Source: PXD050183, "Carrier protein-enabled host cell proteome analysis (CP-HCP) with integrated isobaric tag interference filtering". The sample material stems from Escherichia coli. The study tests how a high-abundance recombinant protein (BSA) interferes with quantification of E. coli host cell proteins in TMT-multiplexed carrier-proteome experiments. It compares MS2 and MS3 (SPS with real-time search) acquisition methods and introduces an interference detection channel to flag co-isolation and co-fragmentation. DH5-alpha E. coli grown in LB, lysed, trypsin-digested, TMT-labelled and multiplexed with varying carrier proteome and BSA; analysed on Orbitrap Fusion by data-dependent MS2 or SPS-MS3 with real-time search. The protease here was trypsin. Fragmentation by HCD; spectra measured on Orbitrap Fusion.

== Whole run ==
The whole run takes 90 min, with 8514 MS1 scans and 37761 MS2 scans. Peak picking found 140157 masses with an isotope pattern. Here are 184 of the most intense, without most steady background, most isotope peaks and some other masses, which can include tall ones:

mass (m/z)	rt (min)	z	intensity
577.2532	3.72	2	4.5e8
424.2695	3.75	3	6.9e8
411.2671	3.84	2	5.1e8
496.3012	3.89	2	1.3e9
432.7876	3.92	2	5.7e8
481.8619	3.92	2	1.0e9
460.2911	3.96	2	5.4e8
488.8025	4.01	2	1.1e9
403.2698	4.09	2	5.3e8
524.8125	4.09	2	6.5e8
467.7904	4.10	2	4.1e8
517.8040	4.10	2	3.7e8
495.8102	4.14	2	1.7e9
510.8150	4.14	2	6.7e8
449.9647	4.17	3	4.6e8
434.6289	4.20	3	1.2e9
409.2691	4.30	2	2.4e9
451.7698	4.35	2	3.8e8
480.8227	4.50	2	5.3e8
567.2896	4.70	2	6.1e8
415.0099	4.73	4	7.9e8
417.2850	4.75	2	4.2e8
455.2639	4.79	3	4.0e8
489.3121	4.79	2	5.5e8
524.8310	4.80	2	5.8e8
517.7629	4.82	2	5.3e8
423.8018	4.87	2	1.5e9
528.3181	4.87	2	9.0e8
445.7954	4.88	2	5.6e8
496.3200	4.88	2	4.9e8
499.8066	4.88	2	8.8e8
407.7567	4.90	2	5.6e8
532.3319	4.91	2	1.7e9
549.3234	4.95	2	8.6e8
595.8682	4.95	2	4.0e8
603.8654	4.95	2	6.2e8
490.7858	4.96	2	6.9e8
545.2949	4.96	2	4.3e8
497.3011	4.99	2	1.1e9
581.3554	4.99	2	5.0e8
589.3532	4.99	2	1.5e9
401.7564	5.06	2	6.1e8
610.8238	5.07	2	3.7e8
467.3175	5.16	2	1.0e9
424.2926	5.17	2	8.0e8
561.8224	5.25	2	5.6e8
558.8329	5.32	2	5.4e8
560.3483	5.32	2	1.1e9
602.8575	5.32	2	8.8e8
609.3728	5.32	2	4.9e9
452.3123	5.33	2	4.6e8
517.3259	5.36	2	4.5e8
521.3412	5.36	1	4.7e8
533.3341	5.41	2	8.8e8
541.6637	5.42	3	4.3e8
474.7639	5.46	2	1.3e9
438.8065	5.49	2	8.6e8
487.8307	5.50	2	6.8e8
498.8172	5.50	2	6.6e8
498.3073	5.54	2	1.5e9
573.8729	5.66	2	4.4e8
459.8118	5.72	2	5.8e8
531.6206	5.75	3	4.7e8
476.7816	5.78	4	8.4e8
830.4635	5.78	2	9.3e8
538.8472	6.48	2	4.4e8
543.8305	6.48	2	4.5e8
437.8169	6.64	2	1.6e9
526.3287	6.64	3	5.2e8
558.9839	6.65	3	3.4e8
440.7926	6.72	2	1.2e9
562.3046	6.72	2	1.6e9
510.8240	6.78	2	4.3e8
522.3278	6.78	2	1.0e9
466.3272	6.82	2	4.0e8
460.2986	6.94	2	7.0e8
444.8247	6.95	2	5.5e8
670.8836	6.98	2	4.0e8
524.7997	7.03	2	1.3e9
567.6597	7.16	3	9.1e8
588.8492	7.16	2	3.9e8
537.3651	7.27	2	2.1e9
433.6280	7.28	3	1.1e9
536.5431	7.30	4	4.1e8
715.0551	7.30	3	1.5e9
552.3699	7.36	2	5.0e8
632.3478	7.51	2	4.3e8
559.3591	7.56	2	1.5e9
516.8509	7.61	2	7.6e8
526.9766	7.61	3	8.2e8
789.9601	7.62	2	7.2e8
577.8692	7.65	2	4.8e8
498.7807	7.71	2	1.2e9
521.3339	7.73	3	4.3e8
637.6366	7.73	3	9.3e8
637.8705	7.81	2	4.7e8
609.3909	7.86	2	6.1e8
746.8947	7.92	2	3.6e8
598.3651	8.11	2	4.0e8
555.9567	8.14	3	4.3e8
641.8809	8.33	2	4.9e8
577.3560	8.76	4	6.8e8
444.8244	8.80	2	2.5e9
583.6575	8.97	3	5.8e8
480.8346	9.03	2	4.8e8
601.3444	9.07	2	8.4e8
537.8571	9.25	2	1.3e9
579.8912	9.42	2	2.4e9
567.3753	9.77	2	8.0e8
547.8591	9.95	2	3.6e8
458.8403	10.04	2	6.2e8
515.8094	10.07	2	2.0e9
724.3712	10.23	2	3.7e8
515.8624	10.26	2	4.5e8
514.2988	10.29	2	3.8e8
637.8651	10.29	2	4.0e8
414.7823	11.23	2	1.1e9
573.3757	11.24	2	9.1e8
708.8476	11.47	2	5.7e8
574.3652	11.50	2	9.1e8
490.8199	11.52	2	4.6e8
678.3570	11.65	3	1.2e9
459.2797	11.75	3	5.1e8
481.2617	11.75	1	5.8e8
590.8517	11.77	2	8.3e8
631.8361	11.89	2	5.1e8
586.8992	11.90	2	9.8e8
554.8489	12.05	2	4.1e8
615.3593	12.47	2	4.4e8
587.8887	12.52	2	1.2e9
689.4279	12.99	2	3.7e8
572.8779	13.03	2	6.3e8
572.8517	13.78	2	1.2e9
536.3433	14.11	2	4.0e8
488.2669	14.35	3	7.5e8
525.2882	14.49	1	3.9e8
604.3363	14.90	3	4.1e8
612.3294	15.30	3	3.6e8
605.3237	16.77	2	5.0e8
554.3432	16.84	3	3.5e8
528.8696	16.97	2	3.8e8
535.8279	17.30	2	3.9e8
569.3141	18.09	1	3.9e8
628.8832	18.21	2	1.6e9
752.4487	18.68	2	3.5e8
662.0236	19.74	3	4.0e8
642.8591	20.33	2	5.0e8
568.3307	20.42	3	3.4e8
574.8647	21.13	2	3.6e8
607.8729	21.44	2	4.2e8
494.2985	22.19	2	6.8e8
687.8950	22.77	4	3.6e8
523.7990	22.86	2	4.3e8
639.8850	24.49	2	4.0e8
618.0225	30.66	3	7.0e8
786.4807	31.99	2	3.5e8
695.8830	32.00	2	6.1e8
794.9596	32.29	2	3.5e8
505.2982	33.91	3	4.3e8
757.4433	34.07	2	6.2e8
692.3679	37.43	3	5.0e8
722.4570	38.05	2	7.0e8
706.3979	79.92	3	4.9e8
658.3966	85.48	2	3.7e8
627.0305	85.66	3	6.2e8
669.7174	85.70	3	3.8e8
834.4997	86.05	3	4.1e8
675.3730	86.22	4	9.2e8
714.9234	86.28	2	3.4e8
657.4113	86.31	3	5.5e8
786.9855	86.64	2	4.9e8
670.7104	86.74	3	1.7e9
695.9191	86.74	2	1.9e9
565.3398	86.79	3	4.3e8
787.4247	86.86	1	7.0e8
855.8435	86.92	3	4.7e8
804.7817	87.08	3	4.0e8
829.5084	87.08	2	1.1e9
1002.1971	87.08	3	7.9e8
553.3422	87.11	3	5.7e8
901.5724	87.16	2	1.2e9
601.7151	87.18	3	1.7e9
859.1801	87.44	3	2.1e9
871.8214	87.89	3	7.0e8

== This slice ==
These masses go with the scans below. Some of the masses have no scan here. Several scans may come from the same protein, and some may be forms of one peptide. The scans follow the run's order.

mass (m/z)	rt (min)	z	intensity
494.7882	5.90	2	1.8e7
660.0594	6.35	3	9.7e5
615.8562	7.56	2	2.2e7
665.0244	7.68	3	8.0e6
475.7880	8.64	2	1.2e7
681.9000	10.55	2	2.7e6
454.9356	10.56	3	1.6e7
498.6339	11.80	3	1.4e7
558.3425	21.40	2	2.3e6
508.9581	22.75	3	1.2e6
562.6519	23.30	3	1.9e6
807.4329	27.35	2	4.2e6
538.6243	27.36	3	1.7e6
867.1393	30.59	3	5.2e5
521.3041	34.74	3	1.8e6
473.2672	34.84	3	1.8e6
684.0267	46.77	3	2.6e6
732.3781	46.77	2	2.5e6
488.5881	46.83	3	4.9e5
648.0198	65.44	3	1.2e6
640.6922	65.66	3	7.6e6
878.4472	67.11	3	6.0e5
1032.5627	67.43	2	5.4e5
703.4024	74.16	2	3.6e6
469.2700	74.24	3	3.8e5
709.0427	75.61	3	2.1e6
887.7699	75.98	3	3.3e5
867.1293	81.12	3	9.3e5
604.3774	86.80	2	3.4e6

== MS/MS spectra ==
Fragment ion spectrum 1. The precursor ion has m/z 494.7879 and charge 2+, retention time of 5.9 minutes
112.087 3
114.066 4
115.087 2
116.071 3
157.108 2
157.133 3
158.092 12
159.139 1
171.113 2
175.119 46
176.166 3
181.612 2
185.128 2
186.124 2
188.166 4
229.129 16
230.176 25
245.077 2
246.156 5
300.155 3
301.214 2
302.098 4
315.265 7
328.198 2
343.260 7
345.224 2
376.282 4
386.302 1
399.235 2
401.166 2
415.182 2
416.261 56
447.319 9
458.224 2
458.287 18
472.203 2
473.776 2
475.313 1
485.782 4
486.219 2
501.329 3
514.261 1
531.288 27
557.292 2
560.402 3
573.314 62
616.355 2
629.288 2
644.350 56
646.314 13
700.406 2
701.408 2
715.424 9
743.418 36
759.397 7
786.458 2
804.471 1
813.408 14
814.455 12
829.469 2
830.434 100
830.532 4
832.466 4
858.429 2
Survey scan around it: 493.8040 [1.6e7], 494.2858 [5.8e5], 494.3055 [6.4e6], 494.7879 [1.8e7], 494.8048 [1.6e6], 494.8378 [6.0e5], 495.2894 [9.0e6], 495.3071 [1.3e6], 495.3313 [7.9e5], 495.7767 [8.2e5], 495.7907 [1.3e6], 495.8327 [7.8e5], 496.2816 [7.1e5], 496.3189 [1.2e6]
Match: [+229.1629]-IDDAVAR, 0.99
Matched peaks:
y1 175.119
y2 246.156
y3 345.224
y4 416.261
y5 531.288
y6 646.314
b1 343.260
b2 458.287
b3 573.314
b4 644.350
b5 743.418
b6 814.455
y1-H2O 157.108
y1-NH3 158.092
y2-NH3 229.129
y3-NH3 328.198
y4-NH3 399.235
y5-NH3 514.261
y6-NH3 629.288
a1 315.265
a4 616.355
a5 715.424
a6 786.458
precursor-H2O²⁺ 485.782
internal-AV 171.113
internal-DDA 302.098
internal-DDAV 401.166
Imm-R-NH3 112.087

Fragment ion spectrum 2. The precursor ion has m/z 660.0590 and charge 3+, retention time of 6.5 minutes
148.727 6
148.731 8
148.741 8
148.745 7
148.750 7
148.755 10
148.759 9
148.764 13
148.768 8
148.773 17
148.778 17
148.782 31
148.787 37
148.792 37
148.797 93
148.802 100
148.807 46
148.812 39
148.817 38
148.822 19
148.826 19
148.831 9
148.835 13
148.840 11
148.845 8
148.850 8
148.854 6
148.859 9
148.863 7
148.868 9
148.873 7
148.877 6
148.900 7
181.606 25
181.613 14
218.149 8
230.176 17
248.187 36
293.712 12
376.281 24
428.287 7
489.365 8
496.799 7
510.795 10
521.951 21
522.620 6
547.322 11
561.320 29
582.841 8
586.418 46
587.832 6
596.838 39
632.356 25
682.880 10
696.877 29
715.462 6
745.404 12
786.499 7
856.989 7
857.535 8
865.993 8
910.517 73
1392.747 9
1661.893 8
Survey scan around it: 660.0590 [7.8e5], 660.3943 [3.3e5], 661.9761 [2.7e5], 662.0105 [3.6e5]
Match: [+229.1629]-EMK[+229.1629]M[+15.9949]GLVEPLK[+229.1629], 0.45; alternatively [+229.1629]-EM[+15.9949]K[+229.1629]MGLVEPLK[+229.1629], 0.45
Too few site-determining ions to place the modification firmly.
Matched peaks under the best match:
y1 376.281
y2 489.365
y3 586.418
y3²⁺ 293.712
y4 715.462
b6²⁺ 582.841
b7²⁺ 632.356
b8 1392.747
b8²⁺ 696.877
b9²⁺ 745.404

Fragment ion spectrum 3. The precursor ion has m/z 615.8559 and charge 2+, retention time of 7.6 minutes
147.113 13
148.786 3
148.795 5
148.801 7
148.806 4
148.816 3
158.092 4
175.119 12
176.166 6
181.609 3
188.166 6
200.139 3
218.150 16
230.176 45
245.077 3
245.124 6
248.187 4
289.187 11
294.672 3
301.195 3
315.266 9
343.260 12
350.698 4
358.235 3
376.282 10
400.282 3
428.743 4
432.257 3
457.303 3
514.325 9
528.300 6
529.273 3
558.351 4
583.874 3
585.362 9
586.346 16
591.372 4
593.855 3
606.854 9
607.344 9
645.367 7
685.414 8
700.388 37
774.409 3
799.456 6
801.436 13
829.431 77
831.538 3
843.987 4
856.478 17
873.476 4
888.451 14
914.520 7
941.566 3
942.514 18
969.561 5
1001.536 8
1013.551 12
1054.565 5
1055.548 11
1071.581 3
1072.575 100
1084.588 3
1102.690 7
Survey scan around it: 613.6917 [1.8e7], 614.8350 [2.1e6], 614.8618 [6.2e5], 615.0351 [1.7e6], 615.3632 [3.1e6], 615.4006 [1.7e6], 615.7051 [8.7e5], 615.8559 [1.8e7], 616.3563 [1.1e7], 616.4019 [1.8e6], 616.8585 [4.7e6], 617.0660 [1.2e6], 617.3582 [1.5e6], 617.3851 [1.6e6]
Match: [+229.1629]-INEVNGISR, 0.99
Matched peaks:
y1 175.119
y4 432.257
y6 645.367
y7 774.409
y8 888.451
b1 343.260
b2 457.303
b3 586.346
b4 685.414
b5 799.456
b6 856.478
b7 969.561
y1-NH3 158.092
y2-NH3 245.124
y5-H2O 528.300
y5-NH3 529.273
a1 315.266
a3 558.351
a7 941.566
precursor-H2O²⁺ 606.854
precursor-NH3²⁺ 607.344

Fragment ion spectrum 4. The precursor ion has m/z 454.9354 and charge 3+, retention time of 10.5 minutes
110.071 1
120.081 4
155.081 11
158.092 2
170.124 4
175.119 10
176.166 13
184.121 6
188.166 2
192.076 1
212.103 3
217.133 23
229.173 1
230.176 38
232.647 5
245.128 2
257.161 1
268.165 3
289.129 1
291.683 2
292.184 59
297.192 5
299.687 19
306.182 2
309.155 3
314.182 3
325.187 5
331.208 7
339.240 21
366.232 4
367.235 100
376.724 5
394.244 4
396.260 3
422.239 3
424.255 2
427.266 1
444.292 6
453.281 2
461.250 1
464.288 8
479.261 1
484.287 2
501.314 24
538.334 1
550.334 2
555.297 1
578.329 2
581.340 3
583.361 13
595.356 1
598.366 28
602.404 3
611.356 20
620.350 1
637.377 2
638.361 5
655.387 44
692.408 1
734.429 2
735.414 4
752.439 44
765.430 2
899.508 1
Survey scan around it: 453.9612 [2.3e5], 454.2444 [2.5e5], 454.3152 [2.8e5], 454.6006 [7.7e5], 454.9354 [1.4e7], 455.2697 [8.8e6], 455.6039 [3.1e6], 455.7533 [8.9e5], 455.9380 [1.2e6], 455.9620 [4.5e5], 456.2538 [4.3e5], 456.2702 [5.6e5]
Match: [+229.1629]-HPFPGPGLGVR, 0.99
Matched peaks:
y1 175.119
y3 331.208
y4 444.292
y5 501.314
y6 598.366
y6²⁺ 299.687
y7 655.387
y8 752.439
y8²⁺ 376.724
y9 899.508
b2²⁺ 232.647
b3 611.356
b3²⁺ 306.182
b5 765.430
y1-NH3 158.092
y2-NH3 257.161
y3-NH3 314.182
y4-NH3 427.266
y5-NH3 484.287
y6-NH3 581.340
y7-NH3 638.361
y8-NH3 735.414
a3 583.361
internal-PG 155.081
internal-GPG 212.103
internal-PF-CO 217.133
internal-PF 245.128
internal-PGL 268.165
internal-PGPG 309.155
internal-GPGL 325.187
internal-PGPGL 422.239
internal-PGLGV 424.255
internal-PGPGLG 479.261
Imm-H 110.071
Imm-F 120.081

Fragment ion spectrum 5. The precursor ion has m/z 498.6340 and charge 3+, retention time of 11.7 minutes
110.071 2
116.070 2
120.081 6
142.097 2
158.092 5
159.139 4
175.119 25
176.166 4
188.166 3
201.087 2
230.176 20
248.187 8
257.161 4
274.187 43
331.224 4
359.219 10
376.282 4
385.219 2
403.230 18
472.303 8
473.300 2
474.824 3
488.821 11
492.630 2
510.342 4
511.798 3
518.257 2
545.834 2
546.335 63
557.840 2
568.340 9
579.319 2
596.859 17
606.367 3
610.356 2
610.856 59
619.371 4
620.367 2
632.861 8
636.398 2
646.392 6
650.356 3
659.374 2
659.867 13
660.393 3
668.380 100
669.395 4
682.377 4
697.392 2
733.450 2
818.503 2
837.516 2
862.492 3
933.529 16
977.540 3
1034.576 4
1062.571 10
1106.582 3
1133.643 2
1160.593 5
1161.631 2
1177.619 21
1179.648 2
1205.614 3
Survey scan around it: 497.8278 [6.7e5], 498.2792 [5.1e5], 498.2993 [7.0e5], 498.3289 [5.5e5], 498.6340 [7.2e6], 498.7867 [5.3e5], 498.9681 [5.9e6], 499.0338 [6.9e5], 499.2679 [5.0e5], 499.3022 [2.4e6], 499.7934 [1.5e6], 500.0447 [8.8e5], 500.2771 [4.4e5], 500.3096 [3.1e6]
Match: [+229.1629]-ELFK[+229.1629]DEVR, 0.99
Matched peaks:
y1 175.119
y2 274.187
y3 403.230
y4 518.257
y6²⁺ 511.798
y7²⁺ 568.340
b1 359.219
b2 472.303
b3 619.371
b4²⁺ 488.821
b5²⁺ 546.335
b6²⁺ 610.856
b7²⁺ 660.393
y1-NH3 158.092
y2-NH3 257.161
y3-H2O 385.219
a1 331.224
precursor-H2O³⁺ 492.630
internal-K[+229.1629]D 473.300
internal-FK[+229.1629]D 620.367
internal-LFK[+229.1629]D 733.450
Imm-F 120.081

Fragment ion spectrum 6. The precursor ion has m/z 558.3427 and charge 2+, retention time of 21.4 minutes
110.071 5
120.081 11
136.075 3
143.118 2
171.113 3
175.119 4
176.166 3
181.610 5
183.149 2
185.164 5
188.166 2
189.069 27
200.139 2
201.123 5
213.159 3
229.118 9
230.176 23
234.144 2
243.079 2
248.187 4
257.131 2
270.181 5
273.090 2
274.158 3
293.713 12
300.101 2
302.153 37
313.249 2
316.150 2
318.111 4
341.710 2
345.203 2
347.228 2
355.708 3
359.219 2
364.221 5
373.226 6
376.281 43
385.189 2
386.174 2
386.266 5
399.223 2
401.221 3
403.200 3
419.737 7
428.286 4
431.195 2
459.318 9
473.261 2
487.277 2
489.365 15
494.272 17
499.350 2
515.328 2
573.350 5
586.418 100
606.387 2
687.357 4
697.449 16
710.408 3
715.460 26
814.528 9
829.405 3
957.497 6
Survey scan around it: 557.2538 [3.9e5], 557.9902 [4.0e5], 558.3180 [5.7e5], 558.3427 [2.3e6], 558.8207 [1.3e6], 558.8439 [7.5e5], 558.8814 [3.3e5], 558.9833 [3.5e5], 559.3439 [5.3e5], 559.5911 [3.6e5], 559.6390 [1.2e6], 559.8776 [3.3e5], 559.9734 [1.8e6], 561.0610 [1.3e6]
Match: MGLVEPLK[+229.1629], 0.99
Matched peaks:
y1 376.281
y2 489.365
y3 586.418
y4 715.460
y5 814.528
b2 189.069
b3 302.153
b4 401.221
y4-H2O 697.449
a3 274.158
a4 373.226
internal-GL-CO 143.118
internal-GL 171.113
internal-LV-CO 185.164
internal-VE-CO 201.123
internal-LV 213.159
internal-VE 229.118
internal-GLV 270.181
internal-GLVE 399.223

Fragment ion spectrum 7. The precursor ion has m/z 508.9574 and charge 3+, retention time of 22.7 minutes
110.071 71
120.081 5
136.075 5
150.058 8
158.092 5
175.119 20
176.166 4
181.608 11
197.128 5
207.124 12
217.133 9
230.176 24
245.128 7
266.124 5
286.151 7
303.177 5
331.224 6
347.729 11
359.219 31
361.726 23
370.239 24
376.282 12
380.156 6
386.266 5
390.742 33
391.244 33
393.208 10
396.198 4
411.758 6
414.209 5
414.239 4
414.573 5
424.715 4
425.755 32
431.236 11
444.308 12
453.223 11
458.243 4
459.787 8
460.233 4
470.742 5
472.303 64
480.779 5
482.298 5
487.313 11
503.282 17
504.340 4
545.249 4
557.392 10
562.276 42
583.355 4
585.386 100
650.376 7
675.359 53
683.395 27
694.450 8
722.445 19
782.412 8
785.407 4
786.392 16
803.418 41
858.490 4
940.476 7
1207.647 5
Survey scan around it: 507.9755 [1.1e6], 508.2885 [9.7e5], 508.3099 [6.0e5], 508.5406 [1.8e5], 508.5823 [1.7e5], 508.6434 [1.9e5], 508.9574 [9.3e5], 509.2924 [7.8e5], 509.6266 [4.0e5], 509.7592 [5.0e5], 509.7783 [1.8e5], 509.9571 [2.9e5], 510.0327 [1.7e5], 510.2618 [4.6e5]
Match: [+229.1629]-EILHQLMQQR, 0.99
Matched peaks:
y1 175.119
y2 303.177
y3 431.236
y4 562.276
y5 675.359
y6 803.418
y7 940.476
y7²⁺ 470.742
b4 722.445
b4²⁺ 361.726
b5²⁺ 425.755
b6²⁺ 482.298
y1-NH3 158.092
y2-NH3 286.151
y3-NH3 414.209
y4-NH3 545.249
y6-NH3 786.392
precursor-NH3³⁺ 503.282
internal-HQ 266.124
Imm-H 110.071

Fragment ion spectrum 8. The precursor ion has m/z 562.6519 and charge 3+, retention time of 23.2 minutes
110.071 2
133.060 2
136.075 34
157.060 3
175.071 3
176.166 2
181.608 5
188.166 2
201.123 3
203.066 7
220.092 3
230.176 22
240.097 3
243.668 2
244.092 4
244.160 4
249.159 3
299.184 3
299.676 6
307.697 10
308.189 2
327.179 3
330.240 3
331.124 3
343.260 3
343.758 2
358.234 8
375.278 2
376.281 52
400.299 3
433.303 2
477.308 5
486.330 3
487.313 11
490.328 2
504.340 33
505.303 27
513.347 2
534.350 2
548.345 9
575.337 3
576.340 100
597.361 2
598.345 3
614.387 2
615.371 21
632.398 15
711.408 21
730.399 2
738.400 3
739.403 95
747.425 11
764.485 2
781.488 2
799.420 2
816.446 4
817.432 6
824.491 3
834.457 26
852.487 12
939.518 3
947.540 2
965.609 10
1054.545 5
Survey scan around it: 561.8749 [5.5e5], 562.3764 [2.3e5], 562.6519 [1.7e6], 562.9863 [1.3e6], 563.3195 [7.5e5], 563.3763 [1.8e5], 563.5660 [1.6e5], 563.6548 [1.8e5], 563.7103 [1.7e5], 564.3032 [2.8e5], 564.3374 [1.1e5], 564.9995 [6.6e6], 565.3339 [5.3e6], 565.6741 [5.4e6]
Match: [+229.1629]-GAFAYISDQQK[+229.1629], 0.99
Matched peaks:
y1 376.281
y2 504.340
y3 632.398
y4 747.425
y5 834.457
y6 947.540
b2 358.234
b3 505.303
b4 576.340
b5 739.403
b6 852.487
b7 939.518
b8 1054.545
y2-H2O 486.330
y2-NH3 487.313
y2-NH3²⁺ 244.160
y3-H2O 614.387
y3-NH3 615.371
y3-NH3²⁺ 308.189
y4-NH3 730.399
y5-H2O 816.446
y5-NH3 817.432
a2 330.240
a3 477.308
a4 548.345
a5 711.408
a6 824.491
internal-SD-CO 175.071
internal-IS 201.123
internal-SD 203.066
internal-DQ 244.092
internal-SDQ 331.124
Imm-Y 136.075

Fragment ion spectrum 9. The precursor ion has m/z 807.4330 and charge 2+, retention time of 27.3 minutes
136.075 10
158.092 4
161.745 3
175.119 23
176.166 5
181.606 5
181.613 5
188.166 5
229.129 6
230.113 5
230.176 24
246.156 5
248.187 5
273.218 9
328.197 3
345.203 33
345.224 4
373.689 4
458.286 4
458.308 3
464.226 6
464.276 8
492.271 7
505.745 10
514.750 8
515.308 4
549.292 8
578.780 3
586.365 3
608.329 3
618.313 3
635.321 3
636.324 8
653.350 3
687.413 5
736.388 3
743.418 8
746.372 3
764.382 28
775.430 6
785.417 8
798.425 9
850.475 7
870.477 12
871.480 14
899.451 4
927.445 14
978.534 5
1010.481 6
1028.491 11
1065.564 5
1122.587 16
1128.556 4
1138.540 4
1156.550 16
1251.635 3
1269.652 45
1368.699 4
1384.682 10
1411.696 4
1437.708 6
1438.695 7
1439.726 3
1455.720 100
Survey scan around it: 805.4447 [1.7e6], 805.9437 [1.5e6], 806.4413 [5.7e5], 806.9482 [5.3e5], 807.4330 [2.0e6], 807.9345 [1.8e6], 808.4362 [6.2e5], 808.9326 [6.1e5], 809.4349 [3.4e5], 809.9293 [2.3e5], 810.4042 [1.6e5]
Match: [+229.1629]-DFGSQYTQLVAR, 0.99
Matched peaks:
y1 175.119
y2 246.156
y3 345.224
y4 458.308
y5 586.365
y6 687.413
y7 850.475
y8 978.534
y9 1065.564
y10 1122.587
y11²⁺ 635.321
b1 345.203
b2 492.271
b3 549.292
b4 636.324
b5 764.382
b6 927.445
b7 1028.491
b8 1156.550
b9 1269.652
b10 1368.699
b11 1439.726
y1-NH3 158.092
y2-NH3 229.129
y3-NH3 328.197
b4-H2O 618.313
b5-H2O 746.372
b7-H2O 1010.481
b8-H2O 1138.540
b9-H2O 1251.635
a2 464.276
a6 899.451
a8 1128.556
precursor-H2O²⁺ 798.425
internal-TQ 230.113
Imm-Y 136.075

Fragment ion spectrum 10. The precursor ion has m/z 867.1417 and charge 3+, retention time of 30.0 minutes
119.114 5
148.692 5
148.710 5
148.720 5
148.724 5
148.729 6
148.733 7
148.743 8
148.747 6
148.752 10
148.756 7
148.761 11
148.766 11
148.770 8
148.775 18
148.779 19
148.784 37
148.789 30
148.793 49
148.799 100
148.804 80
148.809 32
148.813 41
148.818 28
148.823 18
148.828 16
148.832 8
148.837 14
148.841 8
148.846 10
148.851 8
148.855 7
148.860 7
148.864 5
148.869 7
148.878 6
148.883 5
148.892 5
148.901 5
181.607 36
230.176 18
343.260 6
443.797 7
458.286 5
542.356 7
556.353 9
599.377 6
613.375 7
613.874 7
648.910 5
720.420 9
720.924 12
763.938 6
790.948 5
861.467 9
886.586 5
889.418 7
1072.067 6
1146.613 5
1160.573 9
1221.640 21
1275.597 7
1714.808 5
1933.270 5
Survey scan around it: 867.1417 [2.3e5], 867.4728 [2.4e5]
Match: [+229.1629]-IDK[+229.1629]APQNVDSALTQGPEMAR, 0.90
Matched peaks:
y8 889.418
y11 1160.573
y12 1275.597
b1 343.260
b2 458.286
b4 886.586
b4²⁺ 443.797
b6²⁺ 556.353
b7²⁺ 613.375
b9²⁺ 720.420
b10²⁺ 763.938
b11-NH3²⁺ 790.948
precursor-NH3³⁺ 861.467
b7²⁺ M+1 613.874
b9²⁺ M+1 720.924

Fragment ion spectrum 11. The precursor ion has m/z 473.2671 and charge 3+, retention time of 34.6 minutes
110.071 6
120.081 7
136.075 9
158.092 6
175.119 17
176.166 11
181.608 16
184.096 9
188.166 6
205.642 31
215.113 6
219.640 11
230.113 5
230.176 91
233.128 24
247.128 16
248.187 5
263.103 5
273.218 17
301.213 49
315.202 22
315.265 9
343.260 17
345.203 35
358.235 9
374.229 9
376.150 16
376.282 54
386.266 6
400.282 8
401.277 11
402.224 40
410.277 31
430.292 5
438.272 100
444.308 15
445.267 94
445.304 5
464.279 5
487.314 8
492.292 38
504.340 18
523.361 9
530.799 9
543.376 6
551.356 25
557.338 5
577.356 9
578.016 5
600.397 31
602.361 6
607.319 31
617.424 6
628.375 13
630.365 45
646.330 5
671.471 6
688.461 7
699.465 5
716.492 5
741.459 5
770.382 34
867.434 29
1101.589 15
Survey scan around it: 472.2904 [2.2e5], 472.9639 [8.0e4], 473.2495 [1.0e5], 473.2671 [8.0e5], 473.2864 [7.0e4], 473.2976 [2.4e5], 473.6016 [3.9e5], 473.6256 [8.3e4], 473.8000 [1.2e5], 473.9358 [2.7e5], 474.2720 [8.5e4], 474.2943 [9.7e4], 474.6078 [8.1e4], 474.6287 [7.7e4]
Match: [+229.1629]-AHLPYDFLGR, 0.99
Matched peaks:
y1 175.119
y4 492.292
y5 607.319
y6 770.382
y7 867.434
b2²⁺ 219.640
y1-NH3 158.092
y2-NH3 215.113
internal-PYD 376.150
Imm-H 110.071
Imm-F 120.081
Imm-Y 136.075

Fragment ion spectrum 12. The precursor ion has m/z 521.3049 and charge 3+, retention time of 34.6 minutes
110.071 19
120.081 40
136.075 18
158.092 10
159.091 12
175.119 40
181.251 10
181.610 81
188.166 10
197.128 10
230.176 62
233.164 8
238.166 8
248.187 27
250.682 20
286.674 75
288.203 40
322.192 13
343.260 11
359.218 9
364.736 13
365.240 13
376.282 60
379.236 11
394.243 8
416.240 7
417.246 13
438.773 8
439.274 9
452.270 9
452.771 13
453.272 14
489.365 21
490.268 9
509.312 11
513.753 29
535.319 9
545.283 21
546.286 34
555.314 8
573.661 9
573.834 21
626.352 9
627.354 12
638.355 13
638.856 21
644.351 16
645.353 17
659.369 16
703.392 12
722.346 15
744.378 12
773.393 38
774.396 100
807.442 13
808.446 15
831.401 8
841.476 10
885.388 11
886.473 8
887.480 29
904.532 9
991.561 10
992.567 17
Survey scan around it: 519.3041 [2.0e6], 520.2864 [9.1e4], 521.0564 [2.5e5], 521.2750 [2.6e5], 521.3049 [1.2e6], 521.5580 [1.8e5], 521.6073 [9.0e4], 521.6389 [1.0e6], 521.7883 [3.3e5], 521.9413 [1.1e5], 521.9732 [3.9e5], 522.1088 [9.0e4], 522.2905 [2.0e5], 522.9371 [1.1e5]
Match: [+229.1629]-RADAIFIEELR, 0.99
Matched peaks:
y1 175.119
y2 288.203
y3 417.246
y4 546.286
y5 659.369
b3²⁺ 286.674
b4²⁺ 322.192
b6²⁺ 452.270
y1-NH3 158.092
b3-NH3 555.314
b4-NH3 626.352
Imm-F 120.081

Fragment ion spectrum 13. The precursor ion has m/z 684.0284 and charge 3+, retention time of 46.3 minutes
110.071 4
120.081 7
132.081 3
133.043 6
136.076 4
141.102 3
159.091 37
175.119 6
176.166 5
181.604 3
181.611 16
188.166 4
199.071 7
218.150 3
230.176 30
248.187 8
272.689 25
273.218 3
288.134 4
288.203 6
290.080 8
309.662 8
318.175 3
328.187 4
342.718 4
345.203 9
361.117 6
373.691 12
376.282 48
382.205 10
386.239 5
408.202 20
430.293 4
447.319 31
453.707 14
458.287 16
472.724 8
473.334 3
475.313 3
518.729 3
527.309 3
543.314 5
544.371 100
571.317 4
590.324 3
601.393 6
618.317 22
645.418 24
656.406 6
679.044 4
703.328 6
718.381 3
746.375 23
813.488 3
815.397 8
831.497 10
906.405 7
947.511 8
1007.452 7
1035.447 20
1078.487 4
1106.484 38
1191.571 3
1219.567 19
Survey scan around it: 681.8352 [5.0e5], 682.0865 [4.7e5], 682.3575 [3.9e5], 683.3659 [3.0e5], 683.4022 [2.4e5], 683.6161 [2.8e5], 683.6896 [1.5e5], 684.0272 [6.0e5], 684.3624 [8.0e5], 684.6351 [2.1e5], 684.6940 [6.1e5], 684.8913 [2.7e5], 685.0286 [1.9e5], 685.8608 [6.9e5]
Match: [+229.1629]-DIC[+57.0215]QC[+57.0215]EALWTPAK[+229.1629], 0.99
Matched peaks:
y1 376.282
y2 447.319
y3 544.371
y3²⁺ 272.689
y4 645.418
y5 831.497
b1 345.203
b2 458.287
b3 618.317
b4 746.375
b5 906.405
b6 1035.447
b7 1106.484
b8 1219.567
y5-H2O 813.488
a2 430.293
a3 590.324
a4 718.381
a6 1007.452
a7 1078.487
internal-WT 288.134
internal-C[+57.0215]E 290.080
Imm-C(cam) 133.043
Imm-W 159.091

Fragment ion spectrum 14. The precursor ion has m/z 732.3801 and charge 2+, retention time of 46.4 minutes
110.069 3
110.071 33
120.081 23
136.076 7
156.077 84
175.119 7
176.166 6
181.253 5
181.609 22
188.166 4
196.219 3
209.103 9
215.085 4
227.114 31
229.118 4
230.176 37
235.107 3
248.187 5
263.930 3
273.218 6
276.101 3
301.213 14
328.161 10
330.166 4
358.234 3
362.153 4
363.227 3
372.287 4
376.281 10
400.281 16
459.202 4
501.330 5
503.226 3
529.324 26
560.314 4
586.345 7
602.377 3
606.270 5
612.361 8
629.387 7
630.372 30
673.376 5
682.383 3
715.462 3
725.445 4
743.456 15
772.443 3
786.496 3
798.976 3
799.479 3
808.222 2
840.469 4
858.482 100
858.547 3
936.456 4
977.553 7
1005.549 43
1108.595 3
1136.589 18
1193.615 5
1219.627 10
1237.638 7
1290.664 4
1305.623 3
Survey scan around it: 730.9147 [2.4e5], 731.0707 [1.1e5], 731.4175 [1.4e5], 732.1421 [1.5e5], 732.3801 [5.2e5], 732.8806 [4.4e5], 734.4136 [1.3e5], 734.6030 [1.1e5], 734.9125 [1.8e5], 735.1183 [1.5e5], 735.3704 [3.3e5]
Match: [+229.1629]-AVETIDFMTAH, 0.99
Matched peaks:
y1 156.077
y2 227.114
y3 328.161
y4 459.202
y5 606.270
b2 400.281
b3 529.324
b4 630.372
b5 743.456
b6 858.482
b7 1005.549
b8 1136.589
b9 1237.638
y2-H2O 209.103
b4-H2O 612.361
b5-H2O 725.445
b6-H2O 840.469
b9-H2O 1219.627
b10-H2O 1290.664
a2 372.287
a3 501.330
a4 602.377
a5 715.462
a7 977.553
a8 1108.595
internal-VE 229.118
internal-VET 330.166
Imm-H 110.071
Imm-F 120.081

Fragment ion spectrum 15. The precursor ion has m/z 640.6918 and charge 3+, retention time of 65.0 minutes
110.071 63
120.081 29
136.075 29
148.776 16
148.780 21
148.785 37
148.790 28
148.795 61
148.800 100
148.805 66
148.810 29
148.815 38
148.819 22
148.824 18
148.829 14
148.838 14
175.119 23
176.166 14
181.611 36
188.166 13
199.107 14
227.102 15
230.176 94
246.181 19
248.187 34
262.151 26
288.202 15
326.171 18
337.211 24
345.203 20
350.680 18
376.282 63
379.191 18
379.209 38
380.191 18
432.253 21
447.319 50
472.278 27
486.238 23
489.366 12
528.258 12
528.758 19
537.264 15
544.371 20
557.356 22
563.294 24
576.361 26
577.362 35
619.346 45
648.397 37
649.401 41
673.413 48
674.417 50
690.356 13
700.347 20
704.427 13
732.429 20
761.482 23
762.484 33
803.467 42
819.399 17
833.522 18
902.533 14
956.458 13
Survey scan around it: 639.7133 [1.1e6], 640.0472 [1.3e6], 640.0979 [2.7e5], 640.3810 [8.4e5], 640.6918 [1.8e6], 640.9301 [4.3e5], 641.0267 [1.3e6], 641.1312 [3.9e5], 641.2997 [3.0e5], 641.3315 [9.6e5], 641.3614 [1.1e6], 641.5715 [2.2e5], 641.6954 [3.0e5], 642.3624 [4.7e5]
Match: [+229.1629]-FLSALAGENDPEAK[+229.1629], 0.99
Matched peaks:
y1 376.282
y2 447.319
y3 576.361
y4 673.413
y4²⁺ 337.211
b3 577.362
b4 648.397
b5 761.482
Imm-F 120.081

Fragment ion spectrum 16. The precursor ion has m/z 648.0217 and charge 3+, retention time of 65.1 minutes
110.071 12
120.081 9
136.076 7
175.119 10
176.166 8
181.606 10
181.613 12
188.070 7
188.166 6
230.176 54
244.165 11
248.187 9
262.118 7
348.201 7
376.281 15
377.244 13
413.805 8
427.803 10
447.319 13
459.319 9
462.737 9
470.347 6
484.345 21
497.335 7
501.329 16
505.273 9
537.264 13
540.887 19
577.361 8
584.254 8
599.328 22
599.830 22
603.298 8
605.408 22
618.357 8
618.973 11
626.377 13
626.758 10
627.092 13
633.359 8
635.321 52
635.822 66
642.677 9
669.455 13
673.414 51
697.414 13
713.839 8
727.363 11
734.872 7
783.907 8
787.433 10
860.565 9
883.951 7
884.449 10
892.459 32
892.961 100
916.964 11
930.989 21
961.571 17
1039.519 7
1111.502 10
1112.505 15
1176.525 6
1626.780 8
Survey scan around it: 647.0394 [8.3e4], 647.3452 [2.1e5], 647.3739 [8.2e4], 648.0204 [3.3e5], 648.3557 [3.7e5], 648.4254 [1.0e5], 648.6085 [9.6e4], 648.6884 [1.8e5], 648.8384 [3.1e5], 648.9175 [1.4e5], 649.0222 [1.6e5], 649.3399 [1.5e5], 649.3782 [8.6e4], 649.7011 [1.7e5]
Match: [+229.1629]-FLSALAGENDPEAK[+229.1629] + a sodium ion in place of a proton (+21.982 Da) (site open), 0.40
Matched peaks:
y1 376.281
y2 447.319
y4 673.414
y6²⁺ 462.737
b1 377.244
b3 577.361
Imm-F 120.081

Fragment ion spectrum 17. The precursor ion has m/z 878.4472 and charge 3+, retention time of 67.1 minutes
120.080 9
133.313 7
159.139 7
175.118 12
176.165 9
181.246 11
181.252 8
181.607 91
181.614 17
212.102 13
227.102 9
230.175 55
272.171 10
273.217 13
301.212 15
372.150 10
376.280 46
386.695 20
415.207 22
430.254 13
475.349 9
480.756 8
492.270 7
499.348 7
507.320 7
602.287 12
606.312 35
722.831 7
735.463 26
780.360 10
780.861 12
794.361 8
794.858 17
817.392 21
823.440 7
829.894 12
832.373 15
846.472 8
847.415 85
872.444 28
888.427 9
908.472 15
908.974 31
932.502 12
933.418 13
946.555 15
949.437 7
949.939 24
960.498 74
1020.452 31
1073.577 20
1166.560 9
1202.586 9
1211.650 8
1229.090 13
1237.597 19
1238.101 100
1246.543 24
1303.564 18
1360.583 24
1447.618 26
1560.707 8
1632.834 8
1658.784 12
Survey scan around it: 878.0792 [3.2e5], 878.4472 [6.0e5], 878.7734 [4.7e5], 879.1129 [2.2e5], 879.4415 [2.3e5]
Match: [+229.1629]-DFNPSGIILSGGPESTTEENSPR, 0.99
Matched peaks:
y1 175.118
y2 272.171
y5 602.287
y7 832.373
y8 933.418
y9 1020.452
y11 1246.543
y12 1303.564
y13 1360.583
y14 1447.618
y15 1560.707
y15²⁺ 780.861
b2 492.270
b3 606.312
b6 847.415
b7 960.498
b8 1073.577
a7 932.502
precursor-H2O³⁺ 872.444
internal-GGP 212.102
Imm-F 120.080

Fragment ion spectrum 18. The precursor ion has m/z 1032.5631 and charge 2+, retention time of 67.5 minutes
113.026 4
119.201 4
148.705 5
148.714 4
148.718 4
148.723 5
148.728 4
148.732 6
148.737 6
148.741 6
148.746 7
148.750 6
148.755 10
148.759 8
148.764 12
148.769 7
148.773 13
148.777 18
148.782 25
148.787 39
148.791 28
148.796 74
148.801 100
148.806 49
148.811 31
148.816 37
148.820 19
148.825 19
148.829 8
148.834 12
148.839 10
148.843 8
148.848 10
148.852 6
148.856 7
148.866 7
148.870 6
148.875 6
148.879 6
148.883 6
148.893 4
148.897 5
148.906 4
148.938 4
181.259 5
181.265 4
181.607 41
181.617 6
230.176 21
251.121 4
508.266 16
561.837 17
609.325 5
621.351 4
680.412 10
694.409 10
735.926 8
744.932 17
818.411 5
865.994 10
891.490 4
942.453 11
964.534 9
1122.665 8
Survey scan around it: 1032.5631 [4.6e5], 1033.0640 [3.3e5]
Match: [+229.1629]-YDISGK[+229.1629]PPATIEWE, 0.55
Matched peaks:
y8 942.453
b2 508.266
b3 621.351
b6 1122.665
b9²⁺ 694.409
b10²⁺ 744.932
b12²⁺ 865.994
b10-H2O²⁺ 735.926

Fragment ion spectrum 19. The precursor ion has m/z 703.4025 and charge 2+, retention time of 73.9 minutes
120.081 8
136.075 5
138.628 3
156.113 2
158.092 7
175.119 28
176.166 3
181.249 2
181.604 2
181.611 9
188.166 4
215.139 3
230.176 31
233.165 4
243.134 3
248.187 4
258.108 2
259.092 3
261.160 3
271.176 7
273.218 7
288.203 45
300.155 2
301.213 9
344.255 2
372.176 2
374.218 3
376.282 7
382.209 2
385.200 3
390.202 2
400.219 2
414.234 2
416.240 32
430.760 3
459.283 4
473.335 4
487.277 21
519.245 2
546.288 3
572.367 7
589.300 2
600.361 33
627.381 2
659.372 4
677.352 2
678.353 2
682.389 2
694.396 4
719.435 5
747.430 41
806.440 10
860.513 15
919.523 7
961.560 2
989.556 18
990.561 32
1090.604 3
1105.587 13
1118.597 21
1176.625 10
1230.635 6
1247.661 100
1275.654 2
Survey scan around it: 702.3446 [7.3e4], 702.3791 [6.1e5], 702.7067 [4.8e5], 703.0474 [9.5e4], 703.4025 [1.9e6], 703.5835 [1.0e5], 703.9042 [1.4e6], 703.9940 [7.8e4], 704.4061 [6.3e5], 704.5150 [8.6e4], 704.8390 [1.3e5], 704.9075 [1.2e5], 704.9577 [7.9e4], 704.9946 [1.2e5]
Against scan 12, this peptide measures about 156.10 Da lighter. Shared peaks include scan 12's y1, y2, y4 and y5.
Match: [+229.1629]-ADAIFIEELR, 0.99
Matched peaks:
y1 175.119
y2 288.203
y4 546.288
y5 659.372
y6 806.440
y7 919.523
y8 990.561
y9 1105.587
b2 416.240
b3 487.277
b4 600.361
b5 747.430
b6 860.513
b7 989.556
b8 1118.597
y1-NH3 158.092
y2-NH3 271.176
y3-NH3 400.219
a3 459.283
a7 961.560
a8 1090.604
precursor-H2O²⁺ 694.396
internal-IE-CO 215.139
internal-IF-CO 233.165
internal-IE 243.134
internal-EE 259.092
internal-IF 261.160
internal-DAI 300.155
internal-IEE 372.176
internal-FIE 390.202
internal-FIEE 519.245
Imm-F 120.081

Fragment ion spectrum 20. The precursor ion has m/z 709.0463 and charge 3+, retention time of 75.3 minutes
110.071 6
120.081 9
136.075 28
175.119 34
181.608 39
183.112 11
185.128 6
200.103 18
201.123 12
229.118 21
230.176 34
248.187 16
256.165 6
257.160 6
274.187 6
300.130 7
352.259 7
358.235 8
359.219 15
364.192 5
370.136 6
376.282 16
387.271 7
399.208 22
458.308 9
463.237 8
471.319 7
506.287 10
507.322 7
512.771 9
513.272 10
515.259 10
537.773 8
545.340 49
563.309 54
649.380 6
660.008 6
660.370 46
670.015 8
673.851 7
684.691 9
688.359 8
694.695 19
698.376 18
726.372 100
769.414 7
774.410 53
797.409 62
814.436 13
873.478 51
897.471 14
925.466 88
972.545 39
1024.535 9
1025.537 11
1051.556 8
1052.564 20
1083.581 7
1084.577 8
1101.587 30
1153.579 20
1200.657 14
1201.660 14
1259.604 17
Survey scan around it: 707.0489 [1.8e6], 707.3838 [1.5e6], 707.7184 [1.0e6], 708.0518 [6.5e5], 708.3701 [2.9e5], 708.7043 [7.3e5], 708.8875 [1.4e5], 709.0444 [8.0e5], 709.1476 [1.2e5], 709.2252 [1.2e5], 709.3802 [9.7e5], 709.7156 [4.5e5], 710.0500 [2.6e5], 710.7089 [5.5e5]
Match: [+229.1629]-EFGYAQVEVVNDSALVR, 0.99
Matched peaks:
y1 175.119
y2 274.187
y3 387.271
y4 458.308
y5 545.340
y6 660.370
y7 774.410
y8 873.478
y9 972.545
y10 1101.587
y11 1200.657
b2 506.287
b3 563.309
b4 726.372
b5 797.409
b6 925.466
b7 1024.535
b8 1153.579
y2-NH3 257.160
y10-H2O 1083.581
a6 897.471
internal-AL 185.128
internal-AQ 200.103
internal-VE-CO 201.123
internal-VE 229.118
Imm-F 120.081
Imm-Y 136.075
b7 M+1 1025.537
y10-H2O M+1 1084.577
y11 M+1 1201.660

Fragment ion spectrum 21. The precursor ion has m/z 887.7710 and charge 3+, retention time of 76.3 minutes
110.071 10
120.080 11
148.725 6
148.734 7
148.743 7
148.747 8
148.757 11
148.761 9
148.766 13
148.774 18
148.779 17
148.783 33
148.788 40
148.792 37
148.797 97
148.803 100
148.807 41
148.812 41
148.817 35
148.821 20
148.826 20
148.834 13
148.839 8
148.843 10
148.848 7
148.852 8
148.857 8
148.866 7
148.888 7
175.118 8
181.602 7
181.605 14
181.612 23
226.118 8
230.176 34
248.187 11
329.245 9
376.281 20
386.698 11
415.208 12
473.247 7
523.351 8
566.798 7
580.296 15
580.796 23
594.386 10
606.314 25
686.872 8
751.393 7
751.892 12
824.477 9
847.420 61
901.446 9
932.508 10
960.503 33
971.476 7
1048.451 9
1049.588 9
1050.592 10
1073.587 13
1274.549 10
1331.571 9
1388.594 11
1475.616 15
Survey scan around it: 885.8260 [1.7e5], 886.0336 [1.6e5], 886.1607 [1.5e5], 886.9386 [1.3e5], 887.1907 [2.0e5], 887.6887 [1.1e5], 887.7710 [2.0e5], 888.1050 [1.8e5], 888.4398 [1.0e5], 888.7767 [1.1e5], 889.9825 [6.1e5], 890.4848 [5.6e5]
Match: [+229.1629]-DFNPSGIILSGGPES[+27.9949]TTEENSPR, 0.35; alternatively [+229.1629]-DFNPSGIILSGGPESTT[+27.9949]EENSPR, 0.25; alternatively [+229.1629]-DFNPSGIILSGGPEST[+27.9949]TEENSPR, 0.25
Too few site-determining ions to place the modification firmly.
Matched peaks under the best match:
y1 175.118
y4 473.247
y9 1048.451
y11 1274.549
y12 1331.571
y13 1388.594
y14 1475.616
b3 606.314
b6 847.420
b7 960.503
b8 1073.587
a7 932.508
Imm-F 120.080

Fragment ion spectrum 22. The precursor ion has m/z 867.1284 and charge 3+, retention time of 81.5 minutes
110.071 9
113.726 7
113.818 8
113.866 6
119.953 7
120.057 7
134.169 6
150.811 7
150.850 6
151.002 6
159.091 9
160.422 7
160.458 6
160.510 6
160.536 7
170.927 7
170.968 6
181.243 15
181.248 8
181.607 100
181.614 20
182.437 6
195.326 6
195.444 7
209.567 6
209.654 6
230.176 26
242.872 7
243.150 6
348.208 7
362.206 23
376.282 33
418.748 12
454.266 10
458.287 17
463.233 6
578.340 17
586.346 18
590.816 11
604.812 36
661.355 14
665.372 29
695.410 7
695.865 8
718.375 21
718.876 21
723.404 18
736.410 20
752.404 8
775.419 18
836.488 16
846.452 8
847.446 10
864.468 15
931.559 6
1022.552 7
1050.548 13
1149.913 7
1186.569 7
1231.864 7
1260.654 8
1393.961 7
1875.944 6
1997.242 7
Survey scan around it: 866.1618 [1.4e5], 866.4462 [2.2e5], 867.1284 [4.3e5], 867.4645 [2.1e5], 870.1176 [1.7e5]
Match: no confident match

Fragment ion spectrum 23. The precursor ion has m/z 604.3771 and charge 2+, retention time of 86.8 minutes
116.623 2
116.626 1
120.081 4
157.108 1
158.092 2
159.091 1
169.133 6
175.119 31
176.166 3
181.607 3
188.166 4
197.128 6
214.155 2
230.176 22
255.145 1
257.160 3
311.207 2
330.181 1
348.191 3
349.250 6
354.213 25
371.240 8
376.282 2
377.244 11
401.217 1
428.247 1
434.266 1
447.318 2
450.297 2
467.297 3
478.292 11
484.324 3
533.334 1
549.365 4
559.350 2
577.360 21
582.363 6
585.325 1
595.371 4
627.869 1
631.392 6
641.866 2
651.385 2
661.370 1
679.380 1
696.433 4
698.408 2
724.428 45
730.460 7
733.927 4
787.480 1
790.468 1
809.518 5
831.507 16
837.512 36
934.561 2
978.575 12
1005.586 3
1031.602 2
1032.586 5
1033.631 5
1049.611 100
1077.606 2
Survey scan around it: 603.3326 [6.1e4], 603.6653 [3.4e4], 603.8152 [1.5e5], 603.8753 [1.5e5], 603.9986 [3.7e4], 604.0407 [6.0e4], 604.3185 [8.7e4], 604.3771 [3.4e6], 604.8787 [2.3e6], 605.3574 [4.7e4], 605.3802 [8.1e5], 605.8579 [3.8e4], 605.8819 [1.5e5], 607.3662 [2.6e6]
Match: [+229.1629]-FTVFLPVR, 0.99
Matched peaks:
y1 175.119
y3 371.240
y4 484.324
y5 631.392
y6 730.460
y7 831.507
b1 377.244
b2 478.292
b3 577.360
b4 724.428
b5 837.512
b6 934.561
b7 1033.631
y1-H2O 157.108
y1-NH3 158.092
y2-NH3 257.160
y3-NH3 354.213
y4-NH3 467.297
b3-H2O 559.350
a1 349.250
a2 450.297
a3 549.365
a4 696.433
a5 809.518
precursor-H2O²⁺ 595.371
internal-PV-CO 169.133
internal-PV 197.128
internal-TVF-H2O 330.181
internal-TVF 348.191
Imm-F 120.081

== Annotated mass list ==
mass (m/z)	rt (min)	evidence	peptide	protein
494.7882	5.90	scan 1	[+229.1629]-IDDAVAR	guaA (or a close relative)
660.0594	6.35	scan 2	[+229.1629]-EMK[+229.1629]M[+15.9949]GLVEPLK[+229.1629] (site uncertain)	guaA
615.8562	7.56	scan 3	[+229.1629]-INEVNGISR	guaA
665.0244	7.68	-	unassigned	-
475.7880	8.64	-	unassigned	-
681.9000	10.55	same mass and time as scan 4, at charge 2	[+229.1629]-HPFPGPGLGVR	guaA
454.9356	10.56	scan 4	[+229.1629]-HPFPGPGLGVR	guaA
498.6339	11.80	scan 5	[+229.1629]-ELFK[+229.1629]DEVR	guaA
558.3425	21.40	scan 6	MGLVEPLK[+229.1629]	guaA
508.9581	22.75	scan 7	[+229.1629]-EILHQLMQQR	slt
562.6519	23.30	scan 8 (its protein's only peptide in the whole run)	[+229.1629]-GAFAYISDQQK[+229.1629]	lolB (rests on one peptide)
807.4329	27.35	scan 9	[+229.1629]-DFGSQYTQLVAR	guaA
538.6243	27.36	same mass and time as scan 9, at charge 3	[+229.1629]-DFGSQYTQLVAR	guaA
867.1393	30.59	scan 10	[+229.1629]-IDK[+229.1629]APQNVDSALTQGPEMAR	slt
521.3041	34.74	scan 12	[+229.1629]-RADAIFIEELR	guaA
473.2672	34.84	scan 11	[+229.1629]-AHLPYDFLGR	guaA
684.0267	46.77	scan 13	[+229.1629]-DIC[+57.0215]QC[+57.0215]EALWTPAK[+229.1629]	guaA
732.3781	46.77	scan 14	[+229.1629]-AVETIDFMTAH	guaA
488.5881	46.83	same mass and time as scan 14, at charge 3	[+229.1629]-AVETIDFMTAH	guaA
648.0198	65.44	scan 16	[+229.1629]-FLSALAGENDPEAK[+229.1629], carrying a sodium ion in place of a proton (+21.982 Da) at an undetermined site (only a guess)	guaA, if the peptide is right
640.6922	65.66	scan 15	[+229.1629]-FLSALAGENDPEAK[+229.1629]	guaA
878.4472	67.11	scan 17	[+229.1629]-DFNPSGIILSGGPESTTEENSPR	guaA
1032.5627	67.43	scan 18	[+229.1629]-YDISGK[+229.1629]PPATIEWE (uncertain)	guaA, if the peptide is right
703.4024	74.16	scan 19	[+229.1629]-ADAIFIEELR	guaA
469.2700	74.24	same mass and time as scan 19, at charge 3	[+229.1629]-ADAIFIEELR	guaA
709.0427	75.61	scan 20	[+229.1629]-EFGYAQVEVVNDSALVR	guaA
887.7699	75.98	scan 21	[+229.1629]-DFNPSGIILSGGPES[+27.9949]TTEENSPR (site uncertain)	guaA
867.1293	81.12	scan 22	unassigned	-
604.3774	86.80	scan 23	[+229.1629]-FTVFLPVR	guaA

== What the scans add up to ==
- Scans 1, 2, 3, 4, 5, 6, 9, 11, 12, 13, 14, 15, 17, 19, 20, 21 and 23: 16 peptides of GMP synthase [glutamine-hydrolyzing] (guaA, P64295). These scans cover residues 14-25, 48-70, 107-123, 200-212, 214-220, 294-307, 367-385, 401-411, 426-436, 448-455, 474-484, 486-495 and 501-509 of its 525 residues. 1 of the peptides could also come from a close relative. Scans 16 and 18 may belong here too.
- Scans 7 and 10: 2 peptides of Soluble lytic murein transglycosylase (slt, P0AGC4). These scans cover residues 367-376 and 395-414 of its 645 residues.